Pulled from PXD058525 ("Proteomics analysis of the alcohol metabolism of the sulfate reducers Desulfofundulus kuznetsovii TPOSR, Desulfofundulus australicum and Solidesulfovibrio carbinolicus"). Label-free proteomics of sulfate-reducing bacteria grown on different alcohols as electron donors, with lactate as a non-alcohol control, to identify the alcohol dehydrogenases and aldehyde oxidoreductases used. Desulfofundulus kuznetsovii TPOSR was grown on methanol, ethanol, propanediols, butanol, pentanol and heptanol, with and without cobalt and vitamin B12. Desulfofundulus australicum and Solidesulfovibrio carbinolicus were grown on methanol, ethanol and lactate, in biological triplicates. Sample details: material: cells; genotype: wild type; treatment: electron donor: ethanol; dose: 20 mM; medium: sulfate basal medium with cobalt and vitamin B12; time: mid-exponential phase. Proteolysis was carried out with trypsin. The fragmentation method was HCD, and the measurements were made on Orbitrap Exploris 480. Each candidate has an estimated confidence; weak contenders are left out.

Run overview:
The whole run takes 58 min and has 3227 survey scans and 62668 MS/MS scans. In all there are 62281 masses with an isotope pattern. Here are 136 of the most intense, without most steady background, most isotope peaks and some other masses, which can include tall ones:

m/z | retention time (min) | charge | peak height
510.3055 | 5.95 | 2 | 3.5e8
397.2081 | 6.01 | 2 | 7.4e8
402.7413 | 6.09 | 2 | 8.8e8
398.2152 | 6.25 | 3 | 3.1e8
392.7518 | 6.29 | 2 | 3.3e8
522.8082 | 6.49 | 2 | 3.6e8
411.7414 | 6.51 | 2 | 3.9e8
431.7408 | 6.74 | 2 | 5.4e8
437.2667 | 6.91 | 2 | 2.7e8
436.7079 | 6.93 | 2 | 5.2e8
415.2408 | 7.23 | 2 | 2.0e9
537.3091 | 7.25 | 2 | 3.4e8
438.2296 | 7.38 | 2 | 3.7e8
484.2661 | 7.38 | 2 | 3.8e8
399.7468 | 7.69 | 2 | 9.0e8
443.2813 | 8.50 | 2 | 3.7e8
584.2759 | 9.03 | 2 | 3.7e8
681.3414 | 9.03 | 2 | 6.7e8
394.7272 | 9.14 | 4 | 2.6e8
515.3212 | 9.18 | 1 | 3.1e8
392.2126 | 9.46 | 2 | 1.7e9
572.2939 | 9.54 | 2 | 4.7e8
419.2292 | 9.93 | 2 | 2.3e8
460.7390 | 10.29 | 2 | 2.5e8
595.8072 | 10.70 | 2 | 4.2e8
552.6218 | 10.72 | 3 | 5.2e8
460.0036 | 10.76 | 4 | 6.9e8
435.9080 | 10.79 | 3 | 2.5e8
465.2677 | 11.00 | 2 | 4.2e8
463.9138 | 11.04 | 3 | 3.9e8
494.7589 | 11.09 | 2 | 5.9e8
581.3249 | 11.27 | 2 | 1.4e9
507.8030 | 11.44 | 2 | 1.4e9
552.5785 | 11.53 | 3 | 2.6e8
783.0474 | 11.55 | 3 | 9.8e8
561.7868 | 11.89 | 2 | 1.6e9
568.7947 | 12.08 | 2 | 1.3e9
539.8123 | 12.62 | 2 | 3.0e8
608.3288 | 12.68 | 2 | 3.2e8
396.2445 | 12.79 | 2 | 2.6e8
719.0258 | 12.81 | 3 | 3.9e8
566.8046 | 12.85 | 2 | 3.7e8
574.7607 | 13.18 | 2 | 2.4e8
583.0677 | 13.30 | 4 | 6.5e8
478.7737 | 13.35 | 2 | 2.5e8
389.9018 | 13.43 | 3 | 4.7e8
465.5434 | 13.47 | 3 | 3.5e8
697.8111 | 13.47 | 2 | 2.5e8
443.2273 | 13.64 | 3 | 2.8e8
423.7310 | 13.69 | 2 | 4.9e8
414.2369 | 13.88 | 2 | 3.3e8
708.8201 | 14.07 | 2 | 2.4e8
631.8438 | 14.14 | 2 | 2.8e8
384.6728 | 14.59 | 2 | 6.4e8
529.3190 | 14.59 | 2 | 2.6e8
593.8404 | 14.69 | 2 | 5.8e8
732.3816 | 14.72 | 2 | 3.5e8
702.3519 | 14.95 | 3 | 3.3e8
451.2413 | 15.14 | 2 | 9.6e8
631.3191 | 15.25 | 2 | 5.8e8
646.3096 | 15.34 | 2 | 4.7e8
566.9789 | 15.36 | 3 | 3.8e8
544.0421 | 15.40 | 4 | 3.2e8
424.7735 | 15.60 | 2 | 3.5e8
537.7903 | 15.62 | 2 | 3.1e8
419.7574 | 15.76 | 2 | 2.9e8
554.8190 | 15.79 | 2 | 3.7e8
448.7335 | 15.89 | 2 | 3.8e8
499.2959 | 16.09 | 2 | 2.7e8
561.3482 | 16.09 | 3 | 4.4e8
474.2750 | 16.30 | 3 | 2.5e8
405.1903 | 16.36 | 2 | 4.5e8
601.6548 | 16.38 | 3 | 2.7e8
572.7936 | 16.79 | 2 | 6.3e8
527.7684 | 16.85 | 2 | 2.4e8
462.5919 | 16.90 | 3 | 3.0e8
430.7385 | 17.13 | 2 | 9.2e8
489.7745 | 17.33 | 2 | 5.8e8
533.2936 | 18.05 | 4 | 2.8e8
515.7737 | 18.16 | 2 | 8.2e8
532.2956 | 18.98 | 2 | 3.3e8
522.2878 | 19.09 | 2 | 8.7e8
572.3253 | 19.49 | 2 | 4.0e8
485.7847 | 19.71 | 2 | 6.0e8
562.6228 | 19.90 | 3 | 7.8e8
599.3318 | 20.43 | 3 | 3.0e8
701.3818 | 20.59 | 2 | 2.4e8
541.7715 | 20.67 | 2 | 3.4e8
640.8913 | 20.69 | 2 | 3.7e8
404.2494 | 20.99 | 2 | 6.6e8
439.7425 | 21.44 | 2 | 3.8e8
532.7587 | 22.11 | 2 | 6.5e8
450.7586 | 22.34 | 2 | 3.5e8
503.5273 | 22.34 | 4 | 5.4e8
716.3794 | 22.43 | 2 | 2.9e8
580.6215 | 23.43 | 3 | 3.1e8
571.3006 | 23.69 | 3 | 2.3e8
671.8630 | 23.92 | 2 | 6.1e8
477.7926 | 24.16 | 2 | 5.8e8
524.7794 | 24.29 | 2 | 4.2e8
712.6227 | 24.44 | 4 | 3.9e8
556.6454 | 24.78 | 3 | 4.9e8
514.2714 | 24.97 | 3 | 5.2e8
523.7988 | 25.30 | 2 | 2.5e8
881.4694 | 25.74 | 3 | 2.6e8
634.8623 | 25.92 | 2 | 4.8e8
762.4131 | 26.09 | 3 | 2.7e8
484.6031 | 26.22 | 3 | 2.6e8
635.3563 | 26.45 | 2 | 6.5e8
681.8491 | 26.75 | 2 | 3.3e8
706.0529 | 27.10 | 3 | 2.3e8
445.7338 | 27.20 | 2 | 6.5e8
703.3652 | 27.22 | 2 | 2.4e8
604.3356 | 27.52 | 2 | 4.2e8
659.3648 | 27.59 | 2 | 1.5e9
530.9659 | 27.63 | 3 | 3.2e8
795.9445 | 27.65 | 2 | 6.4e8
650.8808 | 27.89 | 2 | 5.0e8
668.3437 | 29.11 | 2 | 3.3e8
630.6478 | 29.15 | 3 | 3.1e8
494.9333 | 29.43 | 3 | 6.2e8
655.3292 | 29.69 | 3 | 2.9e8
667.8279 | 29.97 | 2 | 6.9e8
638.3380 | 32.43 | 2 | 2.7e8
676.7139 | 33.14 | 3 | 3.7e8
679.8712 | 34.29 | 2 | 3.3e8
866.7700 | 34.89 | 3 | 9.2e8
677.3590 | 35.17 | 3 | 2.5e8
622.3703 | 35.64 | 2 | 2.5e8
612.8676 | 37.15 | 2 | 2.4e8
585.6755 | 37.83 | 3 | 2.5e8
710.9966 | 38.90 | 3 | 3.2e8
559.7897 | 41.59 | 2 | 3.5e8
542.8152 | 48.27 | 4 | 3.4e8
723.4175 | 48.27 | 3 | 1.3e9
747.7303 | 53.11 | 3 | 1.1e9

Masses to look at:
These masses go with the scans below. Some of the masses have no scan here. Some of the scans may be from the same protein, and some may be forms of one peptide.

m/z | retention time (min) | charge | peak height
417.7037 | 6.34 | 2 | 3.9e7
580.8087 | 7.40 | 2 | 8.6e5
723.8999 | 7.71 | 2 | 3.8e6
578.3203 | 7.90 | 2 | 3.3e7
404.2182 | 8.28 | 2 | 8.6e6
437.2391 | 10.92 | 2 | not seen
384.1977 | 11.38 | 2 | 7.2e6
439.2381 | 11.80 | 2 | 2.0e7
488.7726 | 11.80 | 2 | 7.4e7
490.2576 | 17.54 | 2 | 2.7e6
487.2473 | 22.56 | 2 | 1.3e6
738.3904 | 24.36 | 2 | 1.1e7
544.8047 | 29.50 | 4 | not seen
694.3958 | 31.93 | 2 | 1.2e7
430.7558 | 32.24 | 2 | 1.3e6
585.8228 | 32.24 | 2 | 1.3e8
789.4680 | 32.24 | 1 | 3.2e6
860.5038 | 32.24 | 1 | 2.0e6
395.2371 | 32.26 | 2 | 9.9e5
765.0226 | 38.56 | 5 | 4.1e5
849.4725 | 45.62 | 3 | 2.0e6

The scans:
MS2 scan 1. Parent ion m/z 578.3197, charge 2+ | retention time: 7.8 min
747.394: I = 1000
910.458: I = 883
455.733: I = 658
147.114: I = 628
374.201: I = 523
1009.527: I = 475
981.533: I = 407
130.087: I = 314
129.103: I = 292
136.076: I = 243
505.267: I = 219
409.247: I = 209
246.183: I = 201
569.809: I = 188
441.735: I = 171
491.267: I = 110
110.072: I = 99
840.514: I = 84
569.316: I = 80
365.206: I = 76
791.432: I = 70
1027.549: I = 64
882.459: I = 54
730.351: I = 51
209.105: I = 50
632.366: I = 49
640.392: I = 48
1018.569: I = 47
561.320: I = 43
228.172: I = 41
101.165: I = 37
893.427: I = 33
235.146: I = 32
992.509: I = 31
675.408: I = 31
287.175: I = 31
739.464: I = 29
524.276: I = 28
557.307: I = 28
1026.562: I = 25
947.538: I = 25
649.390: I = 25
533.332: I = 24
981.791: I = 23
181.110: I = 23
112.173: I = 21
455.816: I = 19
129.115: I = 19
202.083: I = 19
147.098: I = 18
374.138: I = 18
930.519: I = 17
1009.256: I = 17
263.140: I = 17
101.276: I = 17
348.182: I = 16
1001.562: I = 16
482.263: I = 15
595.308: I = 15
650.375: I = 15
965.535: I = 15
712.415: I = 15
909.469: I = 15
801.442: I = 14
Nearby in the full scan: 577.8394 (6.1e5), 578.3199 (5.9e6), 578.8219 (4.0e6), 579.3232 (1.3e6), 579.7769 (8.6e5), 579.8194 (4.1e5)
Candidate sequences:
* HARPVADYVK | confident
Fragment ions:
747.394 → b7
910.458 → b8
455.733 → b8(2+)
147.114 → y1
374.201 → b7(2+)
1009.527 → b9
981.533 → a9
130.087 → y1-17
129.103 → y1-18
136.076 → Imm-Y
505.267 → b9(2+)
409.247 → y3
246.183 → y2
569.809 → p-17(2+)
110.072 → Imm-H
569.316 → p-18(2+)
365.206 → b3
791.432 → y7
882.459 → a8
209.105 → b2
632.366 → b6
1018.569 → y9
228.172 → y2-18
893.427 → b8-17
235.146 → int YV-28
992.509 → b9-17
524.276 → y4
947.538 → y8
181.110 → a2
129.115 → Imm-R
263.140 → int YV
348.182 → b3-17
595.308 → y5

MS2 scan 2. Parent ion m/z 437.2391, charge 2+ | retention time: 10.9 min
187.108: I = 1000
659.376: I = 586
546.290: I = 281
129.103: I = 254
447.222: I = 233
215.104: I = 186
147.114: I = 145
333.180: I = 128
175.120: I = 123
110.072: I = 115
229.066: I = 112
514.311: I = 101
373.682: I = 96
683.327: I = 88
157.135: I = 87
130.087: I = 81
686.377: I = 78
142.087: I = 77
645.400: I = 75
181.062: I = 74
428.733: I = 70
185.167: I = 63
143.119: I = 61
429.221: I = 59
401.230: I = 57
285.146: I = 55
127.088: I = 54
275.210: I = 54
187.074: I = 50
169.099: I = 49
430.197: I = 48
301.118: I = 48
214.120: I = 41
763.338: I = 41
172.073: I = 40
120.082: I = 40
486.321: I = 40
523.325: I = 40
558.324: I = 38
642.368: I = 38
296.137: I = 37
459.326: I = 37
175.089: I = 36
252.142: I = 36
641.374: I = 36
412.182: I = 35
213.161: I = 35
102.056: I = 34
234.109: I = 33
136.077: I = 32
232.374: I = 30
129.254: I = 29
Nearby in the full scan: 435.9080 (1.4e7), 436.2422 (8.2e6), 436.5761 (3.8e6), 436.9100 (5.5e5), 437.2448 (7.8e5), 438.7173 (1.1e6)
Candidate sequences:
* DVLVNGEK | probable
Fragment ions:
187.108 → a2
659.376 → y6
546.290 → y5
129.103 → y1-18
447.222 → y4
215.104 → b2
147.114 → y1
333.180 → y3
130.087 → y1-17
185.167 → int VL-28
187.074 → int GE
430.197 → y4-17
301.118 → int NGE
214.120 → int VN
172.073 → int NG
213.161 → int VL
102.056 → Imm-E

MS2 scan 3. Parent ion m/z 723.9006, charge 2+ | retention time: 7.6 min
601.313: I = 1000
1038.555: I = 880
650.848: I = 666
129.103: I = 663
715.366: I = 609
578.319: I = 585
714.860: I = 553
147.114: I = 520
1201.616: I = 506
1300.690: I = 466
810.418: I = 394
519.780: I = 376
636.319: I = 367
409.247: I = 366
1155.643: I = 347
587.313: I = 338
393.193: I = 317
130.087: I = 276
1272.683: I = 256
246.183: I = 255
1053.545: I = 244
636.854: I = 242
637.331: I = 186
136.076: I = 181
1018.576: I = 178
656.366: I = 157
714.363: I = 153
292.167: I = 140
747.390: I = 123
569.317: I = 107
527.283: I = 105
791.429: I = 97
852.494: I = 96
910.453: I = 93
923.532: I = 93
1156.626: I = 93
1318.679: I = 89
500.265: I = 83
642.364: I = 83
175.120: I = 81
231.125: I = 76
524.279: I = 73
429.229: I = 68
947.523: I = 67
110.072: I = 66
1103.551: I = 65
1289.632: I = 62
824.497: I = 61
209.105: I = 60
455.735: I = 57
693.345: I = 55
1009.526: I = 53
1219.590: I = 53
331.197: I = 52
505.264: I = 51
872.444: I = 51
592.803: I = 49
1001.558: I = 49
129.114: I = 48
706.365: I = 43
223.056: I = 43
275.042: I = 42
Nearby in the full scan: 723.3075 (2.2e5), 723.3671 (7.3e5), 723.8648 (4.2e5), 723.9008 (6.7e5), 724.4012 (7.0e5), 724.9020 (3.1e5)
Against scan 1, this peptide measures about 291.16 Da heavier. Shared peaks include that scan's y1, y2, y3, y4, y7, y8 and y9. Moved by the same mass, divided by the ion's charge: scan 1's b2 to 500.265 (b4 here), b3 to 656.366 (b5 here), b6 to 923.532 (b8 here), b7 to 1038.555 (b9 here), b7(2+) to 519.780 (b9(2+) here).
Candidate sequences:
* YKHARPVADYVK | confident
Fragment ions:
601.313 → b10(2+)
1038.555 → b9
650.848 → b11(2+)
129.103 → y1-18
578.319 → y10(2+)
147.114 → y1
1201.616 → b10
1300.690 → b11
519.780 → b9(2+)
409.247 → y3
1155.643 → y10
130.087 → y1-17
246.183 → y2
136.076 → Imm-Y
1018.576 → y9
656.366 → b5
292.167 → b2
569.317 → y10-18(2+)
791.429 → y7
852.494 → b7
923.532 → b8
500.265 → b4
642.364 → y11(2+)
524.279 → y4
429.229 → b3
947.523 → y8
110.072 → Imm-H
824.497 → a7
209.105 → int HA
592.803 → b10-17(2+)
1001.558 → y9-17
129.114 → Imm-R
Further peaks fit a co-eluting peptide: RGELAPADKDMSR [z=2] - y1 175.120, y3 393.193, y5 636.319, b8 810.418, b10 1053.545

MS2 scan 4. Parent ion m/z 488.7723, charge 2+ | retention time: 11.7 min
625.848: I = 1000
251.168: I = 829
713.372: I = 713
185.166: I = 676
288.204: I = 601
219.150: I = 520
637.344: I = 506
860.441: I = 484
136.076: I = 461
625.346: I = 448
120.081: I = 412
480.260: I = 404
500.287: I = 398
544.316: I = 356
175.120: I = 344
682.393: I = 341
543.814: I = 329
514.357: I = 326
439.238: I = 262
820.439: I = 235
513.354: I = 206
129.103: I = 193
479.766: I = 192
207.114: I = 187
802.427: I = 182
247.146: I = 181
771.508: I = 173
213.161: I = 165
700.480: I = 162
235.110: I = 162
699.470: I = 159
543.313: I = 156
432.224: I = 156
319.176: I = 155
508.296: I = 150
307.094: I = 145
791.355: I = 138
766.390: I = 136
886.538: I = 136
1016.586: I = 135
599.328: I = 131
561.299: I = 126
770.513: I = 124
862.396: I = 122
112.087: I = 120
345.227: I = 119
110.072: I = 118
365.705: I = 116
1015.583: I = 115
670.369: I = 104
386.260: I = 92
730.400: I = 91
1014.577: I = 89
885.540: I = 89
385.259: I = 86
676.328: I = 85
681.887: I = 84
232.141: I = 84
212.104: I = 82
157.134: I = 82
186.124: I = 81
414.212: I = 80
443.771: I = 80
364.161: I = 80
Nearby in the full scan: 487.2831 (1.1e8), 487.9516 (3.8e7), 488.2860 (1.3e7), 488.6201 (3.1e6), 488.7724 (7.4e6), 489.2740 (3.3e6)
Candidate sequences:
* VFNDRLGR | confident
Fragment ions:
251.168 → y4(2+)
713.372 → y6-17
219.150 → a2
860.441 → y7-17
120.081 → Imm-F
480.260 → p-17(2+)
175.120 → y1
439.238 → y7(2+)
479.766 → p-18(2+)
802.427 → b7
247.146 → b2
599.328 → y5-17
112.087 → Imm-R-17
345.227 → y3
365.705 → y6(2+)
730.400 → y6
232.141 → y2

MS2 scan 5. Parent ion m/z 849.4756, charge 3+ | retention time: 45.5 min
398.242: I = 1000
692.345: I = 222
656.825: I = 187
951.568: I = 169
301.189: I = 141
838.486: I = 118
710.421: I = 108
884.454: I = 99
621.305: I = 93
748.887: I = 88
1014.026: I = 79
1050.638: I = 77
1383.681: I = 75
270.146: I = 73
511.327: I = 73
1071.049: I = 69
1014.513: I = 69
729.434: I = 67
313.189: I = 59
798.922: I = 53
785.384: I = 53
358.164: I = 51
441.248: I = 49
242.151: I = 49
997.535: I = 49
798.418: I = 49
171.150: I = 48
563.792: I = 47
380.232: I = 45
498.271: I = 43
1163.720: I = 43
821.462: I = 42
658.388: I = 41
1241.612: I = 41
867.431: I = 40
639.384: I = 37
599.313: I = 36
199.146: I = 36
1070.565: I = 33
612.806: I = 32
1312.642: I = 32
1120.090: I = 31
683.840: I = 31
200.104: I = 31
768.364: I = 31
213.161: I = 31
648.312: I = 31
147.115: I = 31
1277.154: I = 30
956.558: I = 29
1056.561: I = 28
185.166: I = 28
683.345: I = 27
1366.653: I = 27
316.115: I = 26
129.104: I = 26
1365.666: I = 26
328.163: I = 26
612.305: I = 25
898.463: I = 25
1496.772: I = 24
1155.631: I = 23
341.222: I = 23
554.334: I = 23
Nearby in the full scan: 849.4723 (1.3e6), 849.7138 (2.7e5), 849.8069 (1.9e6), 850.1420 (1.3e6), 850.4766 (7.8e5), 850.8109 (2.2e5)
Candidate sequences:
* VVNGQTGEVLEDAALVLQAQLPPGK | confident
Fragment ions:
398.242 → y4
951.568 → y9
301.189 → y3
838.486 → y8
710.421 → y7
884.454 → b9
1050.638 → y10
1383.681 → b14
511.327 → y5
313.189 → b3
785.384 → b8
358.164 → int LED
441.248 → int LQAQ
242.151 → int LQ
997.535 → b10
171.150 → a2
380.232 → y4-18
498.271 → b5
1163.720 → y11
821.462 → y8-17
1241.612 → b12
867.431 → b9-17
639.384 → y6
599.313 → b6
199.146 → b2
1312.642 → b13
200.104 → int QA
768.364 → b8-17
213.161 → int VL
147.115 → y1
185.166 → int VL-28
1366.653 → b14-17
316.115 → int EDA
129.104 → y1-18
1365.666 → b14-18
328.163 → int QAQ
1496.772 → b15
341.222 → int VLQ

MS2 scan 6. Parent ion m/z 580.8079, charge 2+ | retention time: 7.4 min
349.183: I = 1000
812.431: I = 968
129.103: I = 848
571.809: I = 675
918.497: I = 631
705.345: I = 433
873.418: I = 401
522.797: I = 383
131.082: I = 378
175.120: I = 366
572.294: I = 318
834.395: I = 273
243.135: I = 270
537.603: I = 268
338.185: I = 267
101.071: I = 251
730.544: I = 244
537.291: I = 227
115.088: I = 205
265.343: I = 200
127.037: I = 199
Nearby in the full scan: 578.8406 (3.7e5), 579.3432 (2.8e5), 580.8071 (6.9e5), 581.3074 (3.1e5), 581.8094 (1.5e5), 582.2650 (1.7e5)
Candidate sequences:
* LGREGAIDSSR | probable
Fragment ions:
349.183 → y3
812.431 → b8
571.809 → p-18(2+)
705.345 → y7
175.120 → y1
572.294 → p-17(2+)
834.395 → y8

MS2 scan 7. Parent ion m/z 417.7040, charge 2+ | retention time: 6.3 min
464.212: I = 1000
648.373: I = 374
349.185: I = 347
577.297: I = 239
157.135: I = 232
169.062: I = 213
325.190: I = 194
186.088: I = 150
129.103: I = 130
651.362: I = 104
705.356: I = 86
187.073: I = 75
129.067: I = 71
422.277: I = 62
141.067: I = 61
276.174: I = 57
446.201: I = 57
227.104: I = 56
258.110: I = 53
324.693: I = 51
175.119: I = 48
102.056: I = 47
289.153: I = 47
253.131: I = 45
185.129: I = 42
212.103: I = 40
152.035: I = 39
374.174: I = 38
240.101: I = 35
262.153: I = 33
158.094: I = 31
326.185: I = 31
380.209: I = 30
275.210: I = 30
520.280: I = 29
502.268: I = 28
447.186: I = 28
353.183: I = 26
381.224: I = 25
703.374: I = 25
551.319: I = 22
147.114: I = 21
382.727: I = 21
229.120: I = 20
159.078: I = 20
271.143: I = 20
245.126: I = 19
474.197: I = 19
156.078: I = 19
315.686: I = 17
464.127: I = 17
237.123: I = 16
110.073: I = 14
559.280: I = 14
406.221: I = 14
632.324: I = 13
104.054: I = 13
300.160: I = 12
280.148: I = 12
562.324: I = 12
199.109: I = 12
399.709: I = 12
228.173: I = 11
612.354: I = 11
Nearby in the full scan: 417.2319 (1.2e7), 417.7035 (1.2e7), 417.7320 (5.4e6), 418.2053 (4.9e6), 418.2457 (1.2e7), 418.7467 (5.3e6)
Compared with scan 6, the neutral mass is about 326.21 Da lighter. The peaks in common include that scan's y1, y3 and y7.
Candidate sequences:
* EGAIDSSR | confident
Fragment ions:
464.212 → y4
349.185 → y3
577.297 → y5
157.135 → int AI-28
169.062 → b2-18
705.356 → y7
187.073 → b2
129.067 → int GA
446.201 → y4-18
258.110 → b3
175.119 → y1
102.056 → a1
289.153 → y5(2+)
185.129 → int AI
240.101 → b3-18
262.153 → y2
158.094 → y1-17
447.186 → y4-17
353.183 → y7(2+)
229.120 → int ID
159.078 → a2
245.126 → y2-17
559.280 → y5-18
300.160 → int AID
280.148 → y5-18(2+)

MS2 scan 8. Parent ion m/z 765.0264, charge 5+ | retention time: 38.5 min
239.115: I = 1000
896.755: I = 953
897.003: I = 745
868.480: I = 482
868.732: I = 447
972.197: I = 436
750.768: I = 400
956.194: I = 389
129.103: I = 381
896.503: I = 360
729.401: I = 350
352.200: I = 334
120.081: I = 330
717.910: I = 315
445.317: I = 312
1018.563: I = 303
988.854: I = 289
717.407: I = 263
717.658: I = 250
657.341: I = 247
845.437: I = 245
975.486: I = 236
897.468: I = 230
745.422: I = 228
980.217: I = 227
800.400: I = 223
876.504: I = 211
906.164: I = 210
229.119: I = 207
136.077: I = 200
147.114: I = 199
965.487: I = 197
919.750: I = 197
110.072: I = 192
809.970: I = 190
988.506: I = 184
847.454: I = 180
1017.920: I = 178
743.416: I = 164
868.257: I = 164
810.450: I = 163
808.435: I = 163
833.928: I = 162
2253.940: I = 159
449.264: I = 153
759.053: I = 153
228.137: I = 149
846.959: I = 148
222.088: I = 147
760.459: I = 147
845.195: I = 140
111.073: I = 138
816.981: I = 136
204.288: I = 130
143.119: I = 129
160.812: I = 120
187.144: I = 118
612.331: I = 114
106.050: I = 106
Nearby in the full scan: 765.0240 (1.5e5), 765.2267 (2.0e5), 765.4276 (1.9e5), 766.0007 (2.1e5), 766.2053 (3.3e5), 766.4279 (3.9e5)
Candidate sequences:
* THLSFALNAPNYKDFGVRPLIGWVAGVHLSDLGKK | possible
Fragment ions:
239.115 → b2
956.194 → y26(3+)
129.103 → y1-18
352.200 → b3
120.081 → Imm-F
445.317 → y4
657.341 → b6
136.077 → Imm-Y
147.114 → y1
110.072 → Imm-H
449.264 → y8(2+)
228.137 → int VAG
760.459 → y7

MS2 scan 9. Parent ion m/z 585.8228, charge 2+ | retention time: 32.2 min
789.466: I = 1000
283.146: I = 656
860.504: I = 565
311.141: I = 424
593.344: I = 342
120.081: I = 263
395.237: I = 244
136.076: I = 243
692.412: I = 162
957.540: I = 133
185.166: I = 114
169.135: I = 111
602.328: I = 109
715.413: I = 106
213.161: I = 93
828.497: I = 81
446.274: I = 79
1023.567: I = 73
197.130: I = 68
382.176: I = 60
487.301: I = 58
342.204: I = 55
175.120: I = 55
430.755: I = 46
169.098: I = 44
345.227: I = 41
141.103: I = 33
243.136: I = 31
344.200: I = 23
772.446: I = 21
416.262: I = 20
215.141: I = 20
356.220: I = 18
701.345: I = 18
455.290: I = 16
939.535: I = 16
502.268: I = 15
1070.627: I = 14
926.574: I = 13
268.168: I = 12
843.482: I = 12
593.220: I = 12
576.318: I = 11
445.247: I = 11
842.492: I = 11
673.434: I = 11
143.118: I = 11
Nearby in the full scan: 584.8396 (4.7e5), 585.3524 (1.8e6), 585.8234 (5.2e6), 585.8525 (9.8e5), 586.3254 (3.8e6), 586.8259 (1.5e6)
Candidate sequences:
* FYAPVFTGIR | confident
Fragment ions:
789.466 → y7
283.146 → a2
860.504 → y8
311.141 → b2
593.344 → y5
120.081 → Imm-F
395.237 → y7(2+)
136.076 → Imm-Y
692.412 → y6
169.135 → int PV-28
446.274 → y4
1023.567 → y9
197.130 → int PV
382.176 → b3
175.120 → y1
430.755 → y8(2+)
169.098 → int AP
345.227 → y3
141.103 → int AP-28
344.200 → int PVF
772.446 → y7-17
502.268 → int PVFTG
268.168 → int APV
843.482 → y8-17
576.318 → y5-17
445.247 → int PVFT
842.492 → y8-18
Further peaks fit a co-eluting peptide: VLELLDAAVAR [z=2] - b2 213.161, b3 342.204, y4 416.262, b4 455.290, y5 487.301, y6 602.328, y7 715.413, y8 828.497, y9 957.540, y10 1070.627

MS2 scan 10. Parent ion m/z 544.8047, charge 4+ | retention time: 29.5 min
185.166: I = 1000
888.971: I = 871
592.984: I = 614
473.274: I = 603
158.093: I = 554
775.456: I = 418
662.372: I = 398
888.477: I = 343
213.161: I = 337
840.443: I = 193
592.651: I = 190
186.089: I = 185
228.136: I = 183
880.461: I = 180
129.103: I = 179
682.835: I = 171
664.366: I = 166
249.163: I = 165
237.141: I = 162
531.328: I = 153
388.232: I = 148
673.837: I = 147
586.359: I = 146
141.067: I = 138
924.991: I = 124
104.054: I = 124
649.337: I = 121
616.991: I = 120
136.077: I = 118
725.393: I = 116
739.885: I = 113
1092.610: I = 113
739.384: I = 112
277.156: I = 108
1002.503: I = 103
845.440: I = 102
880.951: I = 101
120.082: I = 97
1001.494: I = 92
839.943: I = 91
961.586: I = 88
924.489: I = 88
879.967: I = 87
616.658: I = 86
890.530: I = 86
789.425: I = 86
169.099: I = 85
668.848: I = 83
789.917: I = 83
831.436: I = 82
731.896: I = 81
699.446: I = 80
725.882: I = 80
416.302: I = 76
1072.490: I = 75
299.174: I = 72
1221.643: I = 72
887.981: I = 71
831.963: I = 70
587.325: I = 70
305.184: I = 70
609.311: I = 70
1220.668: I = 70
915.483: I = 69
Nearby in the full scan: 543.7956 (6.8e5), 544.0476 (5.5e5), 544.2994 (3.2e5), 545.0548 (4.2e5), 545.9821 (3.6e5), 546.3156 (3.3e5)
Candidate sequences:
* IYTEGPKHGFSFIILPAASK | probable
Fragment ions:
473.274 → y5
228.136 → y5-18(2+)
129.103 → y1-18
682.835 → b12(2+)
249.163 → a2
237.141 → y5(2+)
673.837 → b12-18(2+)
586.359 → y6
136.077 → Imm-Y
739.885 → b13(2+) 13C
739.384 → b13(2+)
277.156 → b2
120.082 → Imm-F
789.425 → b7
699.446 → y7
305.184 → y3
609.311 → b11(2+)
Further peaks fit a co-eluting peptide: VLNAPTDNKEMAIIMDRIK [z=4] - b2 213.161, y3 416.302, y4 531.328, y5 662.372, y6 775.456

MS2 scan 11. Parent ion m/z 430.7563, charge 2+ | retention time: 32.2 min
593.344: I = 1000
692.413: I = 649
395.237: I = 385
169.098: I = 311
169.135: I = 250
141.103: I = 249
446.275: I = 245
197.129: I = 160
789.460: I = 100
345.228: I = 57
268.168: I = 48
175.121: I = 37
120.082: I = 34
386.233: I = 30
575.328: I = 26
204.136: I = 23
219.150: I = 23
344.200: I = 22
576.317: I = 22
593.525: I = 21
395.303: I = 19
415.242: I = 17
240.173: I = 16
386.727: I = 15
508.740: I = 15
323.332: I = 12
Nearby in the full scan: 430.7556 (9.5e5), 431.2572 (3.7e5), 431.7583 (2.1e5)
Compared with scan 9, this peptide measures about 310.13 Da lighter. The two peak together, so the shorter may have broken off the longer in the ion source. The peaks in common include that scan's y1, y3, y4, y5, y6, y7 and y7(2+).
Candidate sequences:
* APVFTGIR | confident
Fragment ions:
593.344 → y5
692.413 → y6
395.237 → y7(2+)
169.098 → b2
169.135 → int PV-28
141.103 → a2
446.275 → y4
197.129 → int PV
789.460 → y7
345.228 → y3
268.168 → b3
175.121 → y1
120.082 → Imm-F
386.233 → y7-18(2+)
575.328 → y5-18
344.200 → int PVF
576.317 → y5-17
415.242 → b4
240.173 → a3
386.727 → y7-17(2+)

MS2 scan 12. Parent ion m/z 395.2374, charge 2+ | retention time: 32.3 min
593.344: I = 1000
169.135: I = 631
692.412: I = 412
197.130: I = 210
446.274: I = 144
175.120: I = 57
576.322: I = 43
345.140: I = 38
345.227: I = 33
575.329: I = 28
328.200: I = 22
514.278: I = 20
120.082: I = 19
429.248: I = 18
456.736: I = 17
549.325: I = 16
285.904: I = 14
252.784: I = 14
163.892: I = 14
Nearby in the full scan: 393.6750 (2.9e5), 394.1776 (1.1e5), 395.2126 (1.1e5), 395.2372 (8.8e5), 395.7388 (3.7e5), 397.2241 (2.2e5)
Against scan 11, the neutral mass is about 71.04 Da lighter. The two peak together, so the shorter may have broken off the longer in the ion source. Recurring here: scan 11's y1, y3, y4, y5 and y6. Moved by the same mass: that scan's b3 to 197.130 (b2 here).
Candidate sequences:
* PVFTGIR | confident
Fragment ions:
593.344 → y5
169.135 → a2
692.412 → y6
197.130 → b2
446.274 → y4
175.120 → y1
576.322 → y5-17
345.227 → y3
575.329 → y5-18
328.200 → y3-17
120.082 → Imm-F
429.248 → y4-17

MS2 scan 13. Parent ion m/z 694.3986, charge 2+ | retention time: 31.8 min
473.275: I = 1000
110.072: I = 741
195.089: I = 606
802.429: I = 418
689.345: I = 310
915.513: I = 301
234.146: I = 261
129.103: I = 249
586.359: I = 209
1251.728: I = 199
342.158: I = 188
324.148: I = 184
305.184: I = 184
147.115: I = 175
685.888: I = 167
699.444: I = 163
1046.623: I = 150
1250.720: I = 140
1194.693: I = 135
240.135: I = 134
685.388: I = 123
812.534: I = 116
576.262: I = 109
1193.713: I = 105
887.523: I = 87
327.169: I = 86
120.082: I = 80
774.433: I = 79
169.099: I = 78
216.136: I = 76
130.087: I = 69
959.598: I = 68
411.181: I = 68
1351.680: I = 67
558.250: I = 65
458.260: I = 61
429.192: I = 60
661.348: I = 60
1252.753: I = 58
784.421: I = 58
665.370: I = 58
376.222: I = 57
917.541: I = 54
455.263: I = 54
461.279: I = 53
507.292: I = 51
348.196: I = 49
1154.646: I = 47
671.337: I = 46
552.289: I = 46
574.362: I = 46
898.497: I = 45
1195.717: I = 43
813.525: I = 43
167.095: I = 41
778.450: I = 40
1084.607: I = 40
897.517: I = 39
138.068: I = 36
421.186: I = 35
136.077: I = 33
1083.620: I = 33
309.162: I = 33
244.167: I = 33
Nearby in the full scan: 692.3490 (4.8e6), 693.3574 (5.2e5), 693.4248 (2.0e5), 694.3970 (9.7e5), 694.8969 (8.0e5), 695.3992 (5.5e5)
Against scan 10, this peptide measures about 788.41 Da lighter. Shared peaks include scan 10's y3, y5, y6 and y7.
Candidate sequences:
* HGFSFIILPAASK | confident
Fragment ions:
473.275 → y5
110.072 → Imm-H
195.089 → b2
802.429 → b7
689.345 → b6
915.513 → b8
234.146 → y2
129.103 → y1-18
586.359 → y6
1251.728 → y12 13C
342.158 → b3
324.148 → b3-18
305.184 → y3
147.115 → y1
685.888 → p-17(2+)
699.444 → y7
1046.623 → y10
1250.720 → y12
240.135 → int PAA
685.388 → p-18(2+)
812.534 → y8
576.262 → b5
1193.713 → y11
887.523 → a8
327.169 → int PAAS
120.082 → Imm-F
774.433 → a7
169.099 → int PA
216.136 → y2-18
130.087 → y1-17
959.598 → y9
411.181 → b4-18
558.250 → b5-18
458.260 → b8(2+)
429.192 → b4
661.348 → a6
784.421 → b7-18
376.222 → y4
455.263 → y5-18
461.279 → int SFII
348.196 → int SFI
1154.646 → b11
671.337 → b6-18
167.095 → a2

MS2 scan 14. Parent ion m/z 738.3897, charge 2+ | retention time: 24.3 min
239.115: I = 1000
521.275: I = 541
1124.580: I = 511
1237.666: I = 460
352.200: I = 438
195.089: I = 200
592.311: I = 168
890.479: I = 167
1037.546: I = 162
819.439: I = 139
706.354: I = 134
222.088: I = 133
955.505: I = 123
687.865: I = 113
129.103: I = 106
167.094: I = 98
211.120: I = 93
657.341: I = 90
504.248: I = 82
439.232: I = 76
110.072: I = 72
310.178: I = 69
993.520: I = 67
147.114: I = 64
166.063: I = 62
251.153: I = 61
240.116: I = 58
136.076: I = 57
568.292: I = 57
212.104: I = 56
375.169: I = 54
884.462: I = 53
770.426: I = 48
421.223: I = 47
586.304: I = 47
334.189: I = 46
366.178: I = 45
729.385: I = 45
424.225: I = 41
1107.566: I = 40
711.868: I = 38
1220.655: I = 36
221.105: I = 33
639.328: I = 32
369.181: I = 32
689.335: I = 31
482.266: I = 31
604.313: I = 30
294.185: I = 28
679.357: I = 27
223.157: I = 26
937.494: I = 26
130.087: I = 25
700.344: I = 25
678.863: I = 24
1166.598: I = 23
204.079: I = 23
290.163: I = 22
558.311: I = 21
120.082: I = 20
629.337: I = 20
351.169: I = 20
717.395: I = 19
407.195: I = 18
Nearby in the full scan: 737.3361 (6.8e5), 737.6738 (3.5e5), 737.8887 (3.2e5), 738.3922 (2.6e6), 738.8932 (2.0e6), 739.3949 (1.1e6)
Candidate sequences:
* THLSFALNAPNYK | confident
Fragment ions:
239.115 → b2
521.275 → y4
1124.580 → y10
1237.666 → y11
352.200 → b3
592.311 → y5
890.479 → y8
1037.546 → y9
819.439 → y7
706.354 → y6
955.505 → b9
687.865 → y12(2+)
129.103 → y1-18
211.120 → a2
657.341 → b6
504.248 → y4-17
439.232 → b4
110.072 → Imm-H
310.178 → y2
147.114 → y1
251.153 → int HL
136.076 → Imm-Y
568.292 → b5-18
212.104 → int PN
375.169 → int PNY
884.462 → b8
770.426 → b7
421.223 → b4-18
586.304 → b5
334.189 → b3-18
729.385 → p-18(2+)
424.225 → y3
221.105 → b2-18
639.328 → b6-18
689.335 → y6-17
679.357 → y12-17(2+)
223.157 → int HL-28
937.494 → b9-18
130.087 → y1-17
678.863 → y12-18(2+)
1166.598 → b11
558.311 → a5
120.082 → Imm-F
407.195 → y3-17

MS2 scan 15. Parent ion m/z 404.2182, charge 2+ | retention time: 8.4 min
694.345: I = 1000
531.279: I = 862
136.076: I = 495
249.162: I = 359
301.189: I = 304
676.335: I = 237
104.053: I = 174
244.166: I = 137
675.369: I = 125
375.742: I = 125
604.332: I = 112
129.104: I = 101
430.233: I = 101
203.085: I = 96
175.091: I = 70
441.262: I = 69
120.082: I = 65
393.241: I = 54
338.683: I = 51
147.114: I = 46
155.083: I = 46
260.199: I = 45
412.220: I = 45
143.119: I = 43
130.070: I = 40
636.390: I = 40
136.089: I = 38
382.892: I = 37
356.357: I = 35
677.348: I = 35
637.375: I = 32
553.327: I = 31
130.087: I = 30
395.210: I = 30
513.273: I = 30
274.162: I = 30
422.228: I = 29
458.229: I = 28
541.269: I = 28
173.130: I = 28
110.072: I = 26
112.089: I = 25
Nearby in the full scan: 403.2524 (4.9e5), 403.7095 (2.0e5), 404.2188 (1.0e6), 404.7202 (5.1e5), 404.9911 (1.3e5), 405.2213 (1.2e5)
Candidate sequences:
* IYTEGPK | confident
Fragment ions:
694.345 → y6
531.279 → y5
136.076 → Imm-Y
249.162 → a2
301.189 → y3
676.335 → y6-18
244.166 → y2
129.104 → y1-18
430.233 → y4
147.114 → y1
155.083 → int GP
412.220 → y4-18
130.087 → y1-17
395.210 → p-18(2+)
513.273 → y5-18

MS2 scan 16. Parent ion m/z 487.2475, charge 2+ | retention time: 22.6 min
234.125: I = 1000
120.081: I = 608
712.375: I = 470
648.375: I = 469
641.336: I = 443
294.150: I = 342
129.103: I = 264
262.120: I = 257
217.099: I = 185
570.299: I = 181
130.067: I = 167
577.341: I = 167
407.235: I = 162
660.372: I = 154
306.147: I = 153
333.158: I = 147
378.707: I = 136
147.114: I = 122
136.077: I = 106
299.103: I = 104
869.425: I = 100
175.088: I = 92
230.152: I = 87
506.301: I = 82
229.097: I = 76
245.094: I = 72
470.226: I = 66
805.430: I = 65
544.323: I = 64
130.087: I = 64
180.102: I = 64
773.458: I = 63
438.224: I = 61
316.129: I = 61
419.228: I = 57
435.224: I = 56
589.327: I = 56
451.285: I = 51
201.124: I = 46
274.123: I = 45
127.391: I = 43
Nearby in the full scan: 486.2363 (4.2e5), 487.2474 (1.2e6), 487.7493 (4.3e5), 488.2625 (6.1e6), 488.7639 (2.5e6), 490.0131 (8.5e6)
Candidate sequences:
* NFAAYIM[Oxidation]K | confident
Fragment ions:
234.125 → a2
120.081 → Imm-F
712.375 → y6
648.375 → y6-64
641.336 → y5
294.150 → y2
129.103 → y1-18
262.120 → b2
570.299 → y4
577.341 → y5-64
407.235 → y3
306.147 → int AAY
333.158 → b3
147.114 → y1
136.077 → Imm-Y
230.152 → y2-64
506.301 → y4-64
245.094 → b2-17
130.087 → y1-17
316.129 → b3-17
419.228 → int AAYI

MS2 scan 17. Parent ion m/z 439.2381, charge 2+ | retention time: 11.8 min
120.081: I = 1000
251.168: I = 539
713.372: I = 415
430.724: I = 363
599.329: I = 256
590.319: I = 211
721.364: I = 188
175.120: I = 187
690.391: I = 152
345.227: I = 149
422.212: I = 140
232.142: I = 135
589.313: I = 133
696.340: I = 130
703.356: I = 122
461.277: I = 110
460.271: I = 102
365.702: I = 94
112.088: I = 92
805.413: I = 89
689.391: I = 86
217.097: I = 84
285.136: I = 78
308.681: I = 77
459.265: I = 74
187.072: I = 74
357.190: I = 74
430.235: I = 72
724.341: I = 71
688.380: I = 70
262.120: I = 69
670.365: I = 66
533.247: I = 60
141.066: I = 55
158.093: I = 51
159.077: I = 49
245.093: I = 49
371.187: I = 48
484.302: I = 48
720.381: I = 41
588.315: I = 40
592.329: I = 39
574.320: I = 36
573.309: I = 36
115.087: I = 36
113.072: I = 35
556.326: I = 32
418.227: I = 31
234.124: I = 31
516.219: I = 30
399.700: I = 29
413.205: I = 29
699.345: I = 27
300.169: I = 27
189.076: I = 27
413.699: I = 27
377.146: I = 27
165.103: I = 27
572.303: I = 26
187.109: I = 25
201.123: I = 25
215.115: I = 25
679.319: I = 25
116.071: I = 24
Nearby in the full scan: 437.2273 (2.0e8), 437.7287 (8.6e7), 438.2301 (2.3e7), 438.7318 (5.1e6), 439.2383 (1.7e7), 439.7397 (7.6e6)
Against scan 4, this peptide measures about 99.07 Da lighter. The two peak together, so the shorter may have broken off the longer in the ion source. Recurring here: scan 4's y1, y2, y3, y4(2+) and y6(2+). Moved by the same mass: that scan's b7 to 703.356 (b6 here).
Candidate sequences:
* FNDRLGR | confident
Fragment ions:
120.081 → Imm-F
251.168 → y4(2+)
713.372 → y6-17
430.724 → p-17(2+)
599.329 → y5-17
175.120 → y1
345.227 → y3
232.142 → y2
703.356 → b6
365.702 → y6(2+)
112.088 → Imm-R-17
308.681 → y5(2+)
357.190 → y6-17(2+)
430.235 → p-18(2+)
262.120 → b2
533.247 → b4
158.093 → y1-17
245.093 → b2-17
484.302 → y4-17
234.124 → a2
516.219 → b4-17
300.169 → y5-17(2+)
377.146 → b3
215.115 → y2-17

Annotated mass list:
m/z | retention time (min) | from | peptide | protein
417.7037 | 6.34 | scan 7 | EGAIDSSR | Uncharacterized protein (A0A4P6HLI5)
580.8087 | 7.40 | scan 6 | LGREGAIDSSR | Uncharacterized protein (A0A4P6HLI5)
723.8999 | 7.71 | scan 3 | YKHARPVADYVK | Uncharacterized protein (A0A4P6HLI5)
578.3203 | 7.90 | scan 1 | HARPVADYVK | Uncharacterized protein (A0A4P6HLI5)
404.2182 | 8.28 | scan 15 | IYTEGPK | Uncharacterized protein (A0A4P6HLI5)
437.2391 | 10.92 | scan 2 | DVLVNGEK | Uncharacterized protein (A0A4P6HLI5)
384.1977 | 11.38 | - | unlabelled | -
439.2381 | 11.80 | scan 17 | FNDRLGR | Uncharacterized protein (A0A4P6HLI5)
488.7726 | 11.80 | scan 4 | VFNDRLGR | Uncharacterized protein (A0A4P6HLI5)
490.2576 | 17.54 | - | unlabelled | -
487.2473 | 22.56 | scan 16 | NFAAYIM[Oxidation]K | Uncharacterized protein (A0A4P6HLI5)
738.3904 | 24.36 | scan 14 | THLSFALNAPNYK | Uncharacterized protein (A0A4P6HLI5)
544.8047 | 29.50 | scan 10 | IYTEGPKHGFSFIILPAASK | Uncharacterized protein (A0A4P6HLI5)
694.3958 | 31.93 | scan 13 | HGFSFIILPAASK | Uncharacterized protein (A0A4P6HLI5)
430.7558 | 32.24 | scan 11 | APVFTGIR | Uncharacterized protein (A0A4P6HLI5)
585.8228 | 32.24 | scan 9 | FYAPVFTGIR | Uncharacterized protein (A0A4P6HLI5)
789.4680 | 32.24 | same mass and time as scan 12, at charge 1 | PVFTGIR | Uncharacterized protein (A0A4P6HLI5)
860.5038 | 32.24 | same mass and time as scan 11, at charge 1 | APVFTGIR | Uncharacterized protein (A0A4P6HLI5)
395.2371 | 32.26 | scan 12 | PVFTGIR | Uncharacterized protein (A0A4P6HLI5)
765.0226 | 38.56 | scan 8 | THLSFALNAPNYKDFGVRPLIGWVAGVHLSDLGKK (uncertain) | Uncharacterized protein (A0A4P6HLI5), if the peptide is right
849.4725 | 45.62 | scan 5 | VVNGQTGEVLEDAALVLQAQLPPGK | Uncharacterized protein (A0A4P6HLI5)

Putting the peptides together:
- Scans 1, 2, 3, 4, 5, 6, 7, 9, 10, 11, 12, 13, 14, 15, 16 and 17: 16 peptides of Uncharacterized protein (C3Y92_01315, A0A4P6HLI5, Solidesulfovibrio carbinolicus). These scans cover residues 85-117, 143-167, 196-203, 205-212 and 246-283 of its 333 residues. Scan 8 may belong here too.